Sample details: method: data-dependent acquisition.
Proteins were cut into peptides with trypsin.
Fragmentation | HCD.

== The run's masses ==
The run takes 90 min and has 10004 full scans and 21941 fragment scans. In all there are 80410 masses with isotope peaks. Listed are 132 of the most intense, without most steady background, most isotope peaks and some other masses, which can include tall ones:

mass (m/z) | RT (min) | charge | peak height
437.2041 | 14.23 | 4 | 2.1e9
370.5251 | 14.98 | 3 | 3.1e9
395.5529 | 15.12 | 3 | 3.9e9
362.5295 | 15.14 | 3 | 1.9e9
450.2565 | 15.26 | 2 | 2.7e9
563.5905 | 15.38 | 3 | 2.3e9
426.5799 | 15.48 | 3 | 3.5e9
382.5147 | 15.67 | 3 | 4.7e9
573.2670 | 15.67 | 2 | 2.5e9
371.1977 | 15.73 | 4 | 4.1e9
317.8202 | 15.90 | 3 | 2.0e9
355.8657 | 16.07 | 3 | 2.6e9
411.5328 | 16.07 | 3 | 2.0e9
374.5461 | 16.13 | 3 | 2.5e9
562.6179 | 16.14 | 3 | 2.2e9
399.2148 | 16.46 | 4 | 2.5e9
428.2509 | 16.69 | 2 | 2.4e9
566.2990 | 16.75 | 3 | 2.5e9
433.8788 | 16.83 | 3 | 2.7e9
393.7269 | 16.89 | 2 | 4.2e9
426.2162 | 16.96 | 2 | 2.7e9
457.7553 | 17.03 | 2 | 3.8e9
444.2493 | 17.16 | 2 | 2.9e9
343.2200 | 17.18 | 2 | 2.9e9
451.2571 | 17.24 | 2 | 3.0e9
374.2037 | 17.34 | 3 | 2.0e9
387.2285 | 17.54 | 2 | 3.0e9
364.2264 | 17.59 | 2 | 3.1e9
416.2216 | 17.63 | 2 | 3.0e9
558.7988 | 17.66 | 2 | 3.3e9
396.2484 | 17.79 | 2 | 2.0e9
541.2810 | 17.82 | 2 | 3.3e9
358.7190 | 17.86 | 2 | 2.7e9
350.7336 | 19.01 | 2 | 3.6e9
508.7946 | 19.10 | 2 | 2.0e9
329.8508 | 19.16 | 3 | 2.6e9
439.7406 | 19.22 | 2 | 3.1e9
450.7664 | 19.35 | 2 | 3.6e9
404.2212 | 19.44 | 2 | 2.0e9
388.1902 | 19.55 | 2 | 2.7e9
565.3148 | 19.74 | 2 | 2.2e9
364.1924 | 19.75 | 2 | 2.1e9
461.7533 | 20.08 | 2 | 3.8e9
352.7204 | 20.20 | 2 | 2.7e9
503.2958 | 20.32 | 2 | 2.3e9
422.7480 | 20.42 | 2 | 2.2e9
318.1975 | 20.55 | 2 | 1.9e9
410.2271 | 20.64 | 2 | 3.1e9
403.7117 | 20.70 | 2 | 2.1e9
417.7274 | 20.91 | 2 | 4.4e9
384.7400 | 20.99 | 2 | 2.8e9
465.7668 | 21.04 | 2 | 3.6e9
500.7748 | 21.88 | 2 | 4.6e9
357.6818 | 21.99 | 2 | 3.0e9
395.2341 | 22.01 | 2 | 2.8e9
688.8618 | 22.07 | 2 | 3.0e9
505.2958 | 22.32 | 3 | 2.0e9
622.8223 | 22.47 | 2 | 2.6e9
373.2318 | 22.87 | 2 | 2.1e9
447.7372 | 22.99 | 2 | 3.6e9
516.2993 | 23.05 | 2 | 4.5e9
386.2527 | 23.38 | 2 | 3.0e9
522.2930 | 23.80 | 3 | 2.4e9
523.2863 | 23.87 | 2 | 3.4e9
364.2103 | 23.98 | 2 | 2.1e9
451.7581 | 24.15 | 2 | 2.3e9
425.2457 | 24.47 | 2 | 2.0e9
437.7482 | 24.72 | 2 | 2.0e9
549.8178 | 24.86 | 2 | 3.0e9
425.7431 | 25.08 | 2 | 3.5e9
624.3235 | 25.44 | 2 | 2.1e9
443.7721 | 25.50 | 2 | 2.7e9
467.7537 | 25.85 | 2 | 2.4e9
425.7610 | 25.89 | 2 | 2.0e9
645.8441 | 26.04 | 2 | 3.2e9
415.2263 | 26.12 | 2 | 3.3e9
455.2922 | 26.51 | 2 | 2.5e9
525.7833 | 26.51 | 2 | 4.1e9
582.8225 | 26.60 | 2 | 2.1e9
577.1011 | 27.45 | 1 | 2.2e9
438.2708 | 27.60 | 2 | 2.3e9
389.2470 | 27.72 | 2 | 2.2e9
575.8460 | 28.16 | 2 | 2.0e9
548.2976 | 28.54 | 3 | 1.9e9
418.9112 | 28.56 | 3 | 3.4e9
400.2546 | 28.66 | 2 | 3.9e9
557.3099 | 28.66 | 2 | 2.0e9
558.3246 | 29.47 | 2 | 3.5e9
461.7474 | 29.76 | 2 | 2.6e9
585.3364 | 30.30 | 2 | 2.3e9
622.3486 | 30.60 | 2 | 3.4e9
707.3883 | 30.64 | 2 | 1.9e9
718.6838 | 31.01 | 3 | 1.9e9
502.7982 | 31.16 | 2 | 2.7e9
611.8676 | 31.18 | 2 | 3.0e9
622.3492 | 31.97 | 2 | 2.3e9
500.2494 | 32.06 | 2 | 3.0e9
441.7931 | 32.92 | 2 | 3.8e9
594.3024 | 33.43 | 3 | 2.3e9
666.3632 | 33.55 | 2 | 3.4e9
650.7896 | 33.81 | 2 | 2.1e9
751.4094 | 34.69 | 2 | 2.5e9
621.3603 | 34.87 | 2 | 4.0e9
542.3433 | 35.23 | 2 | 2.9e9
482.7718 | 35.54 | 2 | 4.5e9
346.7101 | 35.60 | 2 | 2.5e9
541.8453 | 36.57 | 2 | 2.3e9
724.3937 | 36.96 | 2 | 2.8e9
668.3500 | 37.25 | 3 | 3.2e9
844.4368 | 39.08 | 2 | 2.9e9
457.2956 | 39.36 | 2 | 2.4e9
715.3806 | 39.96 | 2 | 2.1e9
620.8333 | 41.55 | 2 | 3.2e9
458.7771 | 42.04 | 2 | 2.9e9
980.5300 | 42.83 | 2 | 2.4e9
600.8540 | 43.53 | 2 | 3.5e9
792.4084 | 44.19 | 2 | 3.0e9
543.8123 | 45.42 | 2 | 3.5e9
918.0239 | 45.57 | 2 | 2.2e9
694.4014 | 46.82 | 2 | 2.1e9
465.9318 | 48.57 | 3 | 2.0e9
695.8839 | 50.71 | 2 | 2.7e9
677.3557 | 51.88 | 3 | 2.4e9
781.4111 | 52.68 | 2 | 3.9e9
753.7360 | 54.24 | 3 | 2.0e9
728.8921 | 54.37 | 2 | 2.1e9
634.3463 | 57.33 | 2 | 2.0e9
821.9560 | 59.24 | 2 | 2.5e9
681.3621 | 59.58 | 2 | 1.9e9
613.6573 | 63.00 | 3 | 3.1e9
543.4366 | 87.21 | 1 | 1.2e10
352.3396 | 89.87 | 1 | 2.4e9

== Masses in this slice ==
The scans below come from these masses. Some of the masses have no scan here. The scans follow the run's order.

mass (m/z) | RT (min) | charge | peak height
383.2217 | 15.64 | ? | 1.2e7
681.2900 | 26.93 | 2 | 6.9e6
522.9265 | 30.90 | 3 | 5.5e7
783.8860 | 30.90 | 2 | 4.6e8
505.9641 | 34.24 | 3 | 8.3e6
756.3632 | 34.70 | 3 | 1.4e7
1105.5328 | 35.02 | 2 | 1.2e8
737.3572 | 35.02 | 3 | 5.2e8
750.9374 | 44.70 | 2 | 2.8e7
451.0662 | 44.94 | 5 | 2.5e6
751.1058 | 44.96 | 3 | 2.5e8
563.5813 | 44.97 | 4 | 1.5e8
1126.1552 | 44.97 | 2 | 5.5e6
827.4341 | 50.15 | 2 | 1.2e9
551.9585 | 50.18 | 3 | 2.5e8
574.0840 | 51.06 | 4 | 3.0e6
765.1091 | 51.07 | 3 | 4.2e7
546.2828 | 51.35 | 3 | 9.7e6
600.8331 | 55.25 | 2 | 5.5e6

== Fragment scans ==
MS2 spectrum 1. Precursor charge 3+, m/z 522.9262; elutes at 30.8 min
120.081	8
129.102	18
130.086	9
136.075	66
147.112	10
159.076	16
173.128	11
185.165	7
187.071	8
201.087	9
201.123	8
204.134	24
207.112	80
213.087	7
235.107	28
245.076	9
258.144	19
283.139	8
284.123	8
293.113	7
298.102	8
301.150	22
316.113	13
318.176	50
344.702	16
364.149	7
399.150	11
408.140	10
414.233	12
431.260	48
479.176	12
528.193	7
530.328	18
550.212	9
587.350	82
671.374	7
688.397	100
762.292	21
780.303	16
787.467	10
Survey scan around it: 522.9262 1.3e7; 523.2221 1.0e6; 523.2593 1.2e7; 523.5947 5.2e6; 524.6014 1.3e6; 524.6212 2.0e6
Fragment annotation: y1+ +K = 147.112, y2+ +G = 204.134, y3+ +N = 318.176, y4+ +I = 431.260, y5+ +V = 530.328, y6+ +G = 587.350, y7+ +T = 688.397, y7++ = 344.702, y8+ +V = 787.467, b2+ +AY = 235.107, b3+ +E = 364.149, b4+ +D = 479.176, b5+ +A = 550.212, b7+ +ET = 780.303, y1-H2O+ = 129.102, y1-NH3+ = 130.086, y3-NH3+ = 301.150, y4-NH3+ = 414.233, y7-NH3+ = 671.374, b7-H2O+ = 762.292, a2+ = 207.112, internal TG = 159.076, internal TV-CO = 173.128, internal DA = 187.071, internal AE = 201.087, internal TV = 201.123, internal ED = 245.076, internal VTG = 258.144, internal YE = 293.113, internal EDA-H2O = 298.102, internal EDA = 316.113, internal YED = 408.140, imm Y = 136.075
Hits:
1. AYEDAETVTGVINGK	99%

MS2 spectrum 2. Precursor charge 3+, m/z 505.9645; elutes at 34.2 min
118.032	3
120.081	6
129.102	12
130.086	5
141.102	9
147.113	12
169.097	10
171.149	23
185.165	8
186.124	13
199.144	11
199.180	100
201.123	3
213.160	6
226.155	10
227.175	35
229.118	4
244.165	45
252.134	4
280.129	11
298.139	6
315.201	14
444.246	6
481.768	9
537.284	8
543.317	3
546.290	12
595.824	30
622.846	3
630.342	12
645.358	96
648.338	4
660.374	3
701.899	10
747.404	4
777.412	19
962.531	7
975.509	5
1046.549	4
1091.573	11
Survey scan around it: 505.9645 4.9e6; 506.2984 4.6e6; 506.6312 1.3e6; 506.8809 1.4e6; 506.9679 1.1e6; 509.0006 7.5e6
Fragment annotation: y1+ +K = 147.113, y2+ +P = 244.165, y3+ +A = 315.201, y4+ +E = 444.246, y5+ +V = 543.317, y6+ +S = 630.342, y7+ +F = 777.412, y8+ +K[+57.0215] = 962.531, y8++ = 481.768, y9+ +E = 1091.573, y9++ = 546.290, y10++ +V = 595.824, y11++ +V = 645.358, y12++ +I = 701.899, b2+ +LI = 227.175, y1-H2O+ = 129.102, y1-NH3+ = 130.086, y2-H2O+ = 226.155, y9-H2O++ = 537.284, a2+ = 199.180, internal AP-CO = 141.102, internal AP = 169.097, internal VV-CO = 171.149, internal IV-CO = 185.165, internal VV = 199.144, internal VE-CO = 201.123, internal IV = 213.160, internal VE = 229.118, internal EAP-H2O = 280.129, internal EAP = 298.139, imm F = 120.081
Hits:
1. LIVVEK[+57.0215]FSVEAPK	90%

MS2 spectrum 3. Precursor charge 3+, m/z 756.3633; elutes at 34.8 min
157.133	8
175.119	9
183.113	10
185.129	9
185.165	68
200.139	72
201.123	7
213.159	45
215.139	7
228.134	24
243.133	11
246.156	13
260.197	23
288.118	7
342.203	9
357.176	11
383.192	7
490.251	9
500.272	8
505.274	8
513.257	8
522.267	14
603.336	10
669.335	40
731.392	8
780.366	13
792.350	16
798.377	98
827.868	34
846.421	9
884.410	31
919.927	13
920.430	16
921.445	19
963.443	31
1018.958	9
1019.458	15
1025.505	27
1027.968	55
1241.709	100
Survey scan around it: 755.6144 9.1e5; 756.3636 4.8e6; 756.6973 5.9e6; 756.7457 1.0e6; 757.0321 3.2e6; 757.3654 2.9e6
Fragment annotation: y2+ +LK = 260.197, y4+ +DD = 490.251, y5+ +I = 603.336, y8+ +GAD = 846.421, y14++ = 792.350, y15++ +A = 827.868, y16++ +I = 884.410, y17++ +A = 919.927, y18++ +S = 963.443, y19++ +E = 1027.968, b2+ +VL = 213.159, b3+ +E = 342.203, b5+ +SA = 500.272, y19-H2O++ = 1018.958, y19-NH3++ = 1019.458, a2+ = 185.165, internal AI-CO = 157.133, internal AI = 185.129, internal LE-CO = 215.139, internal LE = 243.133, internal ESA = 288.118, internal GADI = 357.176, y17++ isotope = 920.430
Hits:
1. VLESAIANAEH[+57.0215]NDGADIDDLK	40%
2. VLESAIANAE[+57.0215]HNDGADIDDLK	15%
3. VLESAIANAEHND[+57.0215]GADIDDLK	15%
4. VLESAIANAEHNDGAD[+57.0215]IDDLK	5%
Positional isomers that this scan does not fully resolve.

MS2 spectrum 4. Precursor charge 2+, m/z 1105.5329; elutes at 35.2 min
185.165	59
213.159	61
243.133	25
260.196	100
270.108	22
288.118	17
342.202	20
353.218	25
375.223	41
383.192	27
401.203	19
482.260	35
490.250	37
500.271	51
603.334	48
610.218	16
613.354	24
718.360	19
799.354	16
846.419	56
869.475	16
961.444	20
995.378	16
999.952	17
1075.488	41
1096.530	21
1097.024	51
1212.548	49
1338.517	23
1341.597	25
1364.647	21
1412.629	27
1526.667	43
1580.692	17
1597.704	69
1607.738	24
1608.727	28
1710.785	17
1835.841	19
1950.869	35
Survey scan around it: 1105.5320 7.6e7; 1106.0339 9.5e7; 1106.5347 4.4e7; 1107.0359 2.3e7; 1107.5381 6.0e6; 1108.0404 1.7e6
Fragment annotation: y2+ +LK = 260.196, y3+ +D = 375.223, y4+ +D = 490.250, y5+ +I = 603.334, y6+ +D = 718.360, y8+ +GA = 846.419, y9+ +D = 961.444, y10+ +N = 1075.488, y11+ +H = 1212.548, y12+ +E = 1341.597, y13+ +A = 1412.629, y14+ +N = 1526.667, y15+ +A = 1597.704, y15++ = 799.354, y16+ +I = 1710.785, b2+ +VL = 213.159, b3+ +E = 342.202, b5+ +SA = 500.271, b6+ +I = 613.354, b9+ +ANA = 869.475, b13+ = 1364.647, b16+ +GAD = 1607.738, b18+ +ID = 1835.841, b19+ +D = 1950.869, y15-NH3+ = 1580.692, b5-H2O+ = 482.260, a2+ = 185.165, p-H2O++ = 1096.530, p-NH3++ = 1097.024, internal LE = 243.133, internal ESA-H2O = 270.108, internal ESA = 288.118, internal LESA = 401.203
Hits:
1. VLESAIANAEHNDGADIDDLK	99%

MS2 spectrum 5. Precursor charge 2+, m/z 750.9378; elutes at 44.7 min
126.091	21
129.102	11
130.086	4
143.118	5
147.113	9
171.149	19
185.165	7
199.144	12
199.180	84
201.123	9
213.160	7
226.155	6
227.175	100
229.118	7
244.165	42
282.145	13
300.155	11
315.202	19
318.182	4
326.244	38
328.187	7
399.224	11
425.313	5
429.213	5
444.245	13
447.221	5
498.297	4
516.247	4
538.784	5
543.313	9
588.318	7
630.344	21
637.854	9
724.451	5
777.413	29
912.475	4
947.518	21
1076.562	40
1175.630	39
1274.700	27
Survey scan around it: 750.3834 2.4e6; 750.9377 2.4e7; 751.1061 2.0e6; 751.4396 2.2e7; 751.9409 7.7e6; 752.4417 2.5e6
Relative to scan 2, the neutral mass is about 15.01 Da lighter. Shared peaks include scan 2's b2+, y1+, y2+, y3+, y4+, y5+, y6+ and y7+. Moved by the same mass, divided by the ion's charge: that scan's y8+ to 947.518, y9+ to 1076.562, y9++ to 538.784, y10++ to 588.318, y11++ to 637.854.
Fragment annotation: y1+ +K = 147.113, y2+ +P = 244.165, y3+ +A = 315.202, y4+ +E = 444.245, y5+ +V = 543.313, y6+ +S = 630.344, y7+ +F = 777.413, y8+ +K[+42.0106] = 947.518, y9+ +E = 1076.562, y9++ = 538.784, y10+ +V = 1175.630, y10++ = 588.318, y11+ +V = 1274.700, y11++ = 637.854, b2+ +LI = 227.175, b3+ +V = 326.244, b4+ +V = 425.313, y1-H2O+ = 129.102, y1-NH3+ = 130.086, y2-H2O+ = 226.155, a2+ = 199.180, internal VV-CO = 171.149, internal IV-CO = 185.165, internal VV = 199.144, internal VE-CO = 201.123, internal IV = 213.160, internal VE = 229.118, internal EK[+42.0106]-H2O = 282.145, internal EK[+42.0106] = 300.155, internal K[+42.0106]F = 318.182, internal VVE = 328.187, internal VEK[+42.0106] = 399.224, internal EK[+42.0106]F-H2O = 429.213, internal EK[+42.0106]F = 447.221, imm K(ac)-NH3 = 126.091, imm K(ac) = 143.118
Hits:
1. LIVVEK[+42.0106]FSVEAPK	90%

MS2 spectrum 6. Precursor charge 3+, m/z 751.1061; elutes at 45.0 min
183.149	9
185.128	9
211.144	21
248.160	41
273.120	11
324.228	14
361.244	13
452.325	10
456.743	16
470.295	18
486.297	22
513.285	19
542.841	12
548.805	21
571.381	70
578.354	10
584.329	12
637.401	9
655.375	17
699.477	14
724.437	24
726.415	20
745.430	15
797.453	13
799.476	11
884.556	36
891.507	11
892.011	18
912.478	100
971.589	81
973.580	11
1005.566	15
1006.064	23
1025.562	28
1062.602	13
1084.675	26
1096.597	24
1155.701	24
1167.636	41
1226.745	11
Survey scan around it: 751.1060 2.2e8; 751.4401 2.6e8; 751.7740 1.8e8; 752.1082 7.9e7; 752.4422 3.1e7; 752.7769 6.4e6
Fragment annotation: y2+ +TK = 248.160, y3+ +I = 361.244, y5+ +PL = 571.381, y6+ +K = 699.477, y8+ +GQ = 884.556, y9+ +S = 971.589, y9++ = 486.297, y10+ +I = 1084.675, y10++ = 542.841, y11+ +A = 1155.701, y11++ = 578.354, y12+ +A = 1226.745, y18++ = 891.507, y20++ +LD = 1005.566, b4+ = 470.295, b6+ +NA = 655.375, b7+ +A = 726.415, b8+ +A = 797.453, b9+ +D = 912.478, b9++ = 456.743, b10+ +L = 1025.562, b10++ = 513.285, b11+ +A = 1096.597, b11++ = 548.805, b12+ +A = 1167.636, p-NH3+++ = 745.430, internal PL-CO = 183.149, internal LA = 185.128, internal PL = 211.144, internal SGQ = 273.120, internal PLI = 324.228, internal KPLI = 452.325, y18++ isotope = 892.011, y20++ isotope = 1006.064
Hits:
1. KLLDNAAADLAAISGQKPLITK	99%

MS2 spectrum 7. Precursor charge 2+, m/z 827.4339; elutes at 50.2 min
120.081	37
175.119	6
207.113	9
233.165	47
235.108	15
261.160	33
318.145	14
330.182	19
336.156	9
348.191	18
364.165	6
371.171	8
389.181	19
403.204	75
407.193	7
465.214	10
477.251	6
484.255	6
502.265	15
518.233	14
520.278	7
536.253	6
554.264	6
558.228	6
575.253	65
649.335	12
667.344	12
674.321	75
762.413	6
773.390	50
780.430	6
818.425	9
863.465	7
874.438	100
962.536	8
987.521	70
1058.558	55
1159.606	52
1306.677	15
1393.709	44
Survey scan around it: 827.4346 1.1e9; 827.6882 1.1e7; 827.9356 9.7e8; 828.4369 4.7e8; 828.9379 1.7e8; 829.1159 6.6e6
Fragment annotation: y1+ +R = 175.119, y4+ +GNG = 403.204, y5+ +D = 518.233, y6+ +G = 575.253, y7+ +V = 674.321, y8+ +V = 773.390, y9+ +T = 874.438, y10+ +L = 987.521, y11+ +A = 1058.558, y12+ +T = 1159.606, y13+ +F = 1306.677, y14+ +S = 1393.709, b2+ +IF = 261.160, b3+ +S = 348.191, b6+ +FTA = 667.344, b7+ +L = 780.430, y6-NH3+ = 558.228, b3-H2O+ = 330.182, b4-H2O+ = 477.251, b6-H2O+ = 649.335, b7-H2O+ = 762.413, b8-H2O+ = 863.465, b9-H2O+ = 962.536, a2+ = 233.165, p-H2O++ = 818.425, internal FS-CO = 207.113, internal FS = 235.108, internal SFT-H2O = 318.145, internal SFT = 336.156, internal SFTA = 407.193, imm F = 120.081
Hits:
1. IFSFTALTVVGDGNGR	99%

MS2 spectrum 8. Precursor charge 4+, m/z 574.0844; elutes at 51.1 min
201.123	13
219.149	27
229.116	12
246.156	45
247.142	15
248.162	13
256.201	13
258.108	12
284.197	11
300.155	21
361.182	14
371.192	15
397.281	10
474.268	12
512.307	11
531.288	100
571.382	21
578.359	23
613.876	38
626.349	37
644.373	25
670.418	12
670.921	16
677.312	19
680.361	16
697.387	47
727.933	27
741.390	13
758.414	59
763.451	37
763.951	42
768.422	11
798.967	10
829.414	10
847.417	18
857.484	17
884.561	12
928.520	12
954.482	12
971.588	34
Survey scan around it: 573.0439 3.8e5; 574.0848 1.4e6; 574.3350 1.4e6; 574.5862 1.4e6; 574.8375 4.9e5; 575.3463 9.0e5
Against scan 6, this peptide measures about 42.01 Da heavier. Recurring here: scan 6's y2+, y5+, y8+, y9+ and y11++. Shifted by that mass: scan 6's b4+ to 512.307, b6+ to 697.387, b7+ to 768.422, b9+ to 954.482.
Fragment annotation: y2+ +TK = 248.162, y5+ +PLI = 571.382, y8+ +GQK = 884.561, y9+ +S = 971.588, y11++ +AI = 578.359, y12++ +A = 613.876, y13++ +L = 670.418, y14++ +D = 727.933, y15++ +A = 763.451, y16++ +A = 798.967, b2+ +K[+42.0106]L = 284.197, b3+ +L = 397.281, b4+ +D = 512.307, b5+ +N = 626.349, b6+ +A = 697.387, b7+ +A = 768.422, b9+ +AD = 954.482, b6-NH3+ = 680.361, a2+ = 256.201, internal IS = 201.123, internal LD = 229.116, internal AAD = 258.108, internal ADL = 300.155, internal AADL = 371.192, y13++ isotope = 670.921, y15++ isotope = 763.951
Hits:
1. K[+42.0106]LLDNAAADLAAISGQKPLITK	85%

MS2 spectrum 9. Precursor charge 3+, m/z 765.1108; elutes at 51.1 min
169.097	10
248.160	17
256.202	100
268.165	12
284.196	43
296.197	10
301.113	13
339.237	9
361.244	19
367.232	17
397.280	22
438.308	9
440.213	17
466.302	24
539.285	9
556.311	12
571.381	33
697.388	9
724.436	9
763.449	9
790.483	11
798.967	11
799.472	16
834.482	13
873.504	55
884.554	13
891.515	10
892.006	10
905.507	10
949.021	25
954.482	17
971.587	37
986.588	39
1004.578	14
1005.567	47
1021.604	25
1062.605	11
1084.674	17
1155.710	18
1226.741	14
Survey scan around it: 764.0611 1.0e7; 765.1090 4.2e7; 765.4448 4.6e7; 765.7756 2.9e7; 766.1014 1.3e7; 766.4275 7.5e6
The same neutral mass as scan 8, in a different charge state and at about the same time. The peaks in common include scan 8's b6+, b9+, y2+, y5+, y8+, y9+, y15++ and y16++.
Fragment annotation: y2+ +TK = 248.160, y3+ +I = 361.244, y5+ +PL = 571.381, y8+ +GQK = 884.554, y9+ +S = 971.587, y10+ +I = 1084.674, y11+ +A = 1155.710, y12+ +A = 1226.741, y15++ +ADL = 763.449, y16++ +A = 798.967, y17++ +A = 834.482, y18++ +N = 891.515, y19++ +D = 949.021, y20++ +L = 1005.567, b2+ +K[+42.0106]L = 284.196, b3+ +L = 397.280, b6+ +DNA = 697.388, b9+ +AAD = 954.482, a2+ = 256.202, internal DNA = 301.113, internal KPL = 339.237, y16++ isotope = 799.472
Hits:
1. K[+42.0106]LLDNAAADLAAISGQKPLITK	90%

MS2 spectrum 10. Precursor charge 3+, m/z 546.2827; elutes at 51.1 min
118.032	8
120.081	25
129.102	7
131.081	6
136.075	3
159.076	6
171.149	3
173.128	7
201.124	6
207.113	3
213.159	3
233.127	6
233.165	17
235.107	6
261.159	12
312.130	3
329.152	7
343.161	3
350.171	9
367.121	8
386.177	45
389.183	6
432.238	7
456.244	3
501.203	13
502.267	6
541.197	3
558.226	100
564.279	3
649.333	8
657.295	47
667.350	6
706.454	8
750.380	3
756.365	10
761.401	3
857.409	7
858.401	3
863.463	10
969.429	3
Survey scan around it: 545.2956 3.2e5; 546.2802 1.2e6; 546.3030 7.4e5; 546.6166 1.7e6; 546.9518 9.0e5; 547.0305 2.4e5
Relative to scan 7, this peptide measures about 17.03 Da lighter. Recurring here: that scan's b2+ and b6+. Moved by the same mass: scan 7's y4+ to 386.177, y5+ to 501.203, y6+ to 558.226, y7+ to 657.295, y8+ to 756.365.
Fragment annotation: y3+ +N[-17.0265]GR = 329.152, y4+ +G = 386.177, y5+ +D = 501.203, y6+ +G = 558.226, y7+ +V = 657.295, y8+ +V = 756.365, y9+ +T = 857.409, b2+ +IF = 261.159, b6+ = 667.350, y3-NH3+ = 312.130, y6-NH3+ = 541.197, b6-H2O+ = 649.333, b8-H2O+ = 863.463, a2+ = 233.165, internal TV-CO = 173.128, internal TV = 201.124, internal FS-CO = 207.113, internal FS = 235.107, imm F = 120.081
Hits:
1. IFSFTALTVVGDGN[-17.0265]GR	70%

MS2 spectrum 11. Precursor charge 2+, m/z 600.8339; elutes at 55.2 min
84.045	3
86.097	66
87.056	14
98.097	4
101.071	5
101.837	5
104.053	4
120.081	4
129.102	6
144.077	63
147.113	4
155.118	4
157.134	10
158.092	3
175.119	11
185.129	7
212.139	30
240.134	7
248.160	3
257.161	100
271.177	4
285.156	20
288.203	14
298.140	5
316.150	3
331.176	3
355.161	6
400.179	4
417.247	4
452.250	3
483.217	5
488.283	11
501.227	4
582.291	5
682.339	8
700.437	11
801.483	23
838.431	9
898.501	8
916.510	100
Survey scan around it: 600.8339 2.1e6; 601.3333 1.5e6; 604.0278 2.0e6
Fragment annotation: y1+ +R = 175.119, y2+ +L = 288.203, y3+ +E = 417.247, y5+ +LK[+42.0106] = 700.437, y6+ +T = 801.483, y7+ +D = 916.510, b3+ +NGI = 285.156, b4+ +D = 400.179, b5+ +T = 501.227, y1-NH3+ = 158.092, y2-NH3+ = 271.177, y7-H2O+ = 898.501, b5-H2O+ = 483.217, a1+ = 87.056, a2+ = 144.077, a3+ = 257.161, imm E-H2O = 84.045, imm L/I = 86.097
Hits:
1. NGIDTLK[+42.0106]ELR	90%

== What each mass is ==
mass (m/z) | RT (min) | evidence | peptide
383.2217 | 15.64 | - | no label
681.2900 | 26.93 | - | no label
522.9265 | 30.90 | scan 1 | AYEDAETVTGVINGK
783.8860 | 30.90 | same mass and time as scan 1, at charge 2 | AYEDAETVTGVINGK
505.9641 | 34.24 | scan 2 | LIVVEK[+57.0215]FSVEAPK
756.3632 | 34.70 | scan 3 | VLESAIANAEH[+57.0215]NDGADIDDLK (only a guess)
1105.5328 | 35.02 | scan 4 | VLESAIANAEHNDGADIDDLK
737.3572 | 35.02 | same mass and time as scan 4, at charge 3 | VLESAIANAEHNDGADIDDLK
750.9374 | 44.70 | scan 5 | LIVVEK[+42.0106]FSVEAPK
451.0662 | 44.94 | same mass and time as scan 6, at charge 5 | KLLDNAAADLAAISGQKPLITK
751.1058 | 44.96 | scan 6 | KLLDNAAADLAAISGQKPLITK
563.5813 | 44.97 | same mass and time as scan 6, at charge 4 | KLLDNAAADLAAISGQKPLITK
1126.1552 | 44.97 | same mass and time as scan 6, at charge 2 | KLLDNAAADLAAISGQKPLITK
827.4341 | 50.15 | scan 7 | IFSFTALTVVGDGNGR
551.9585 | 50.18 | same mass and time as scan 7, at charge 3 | IFSFTALTVVGDGNGR
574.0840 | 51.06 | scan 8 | K[+42.0106]LLDNAAADLAAISGQKPLITK
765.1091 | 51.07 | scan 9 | K[+42.0106]LLDNAAADLAAISGQKPLITK
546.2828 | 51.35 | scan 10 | IFSFTALTVVGDGN[-17.0265]GR (uncertain)
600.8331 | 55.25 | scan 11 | NGIDTLK[+42.0106]ELR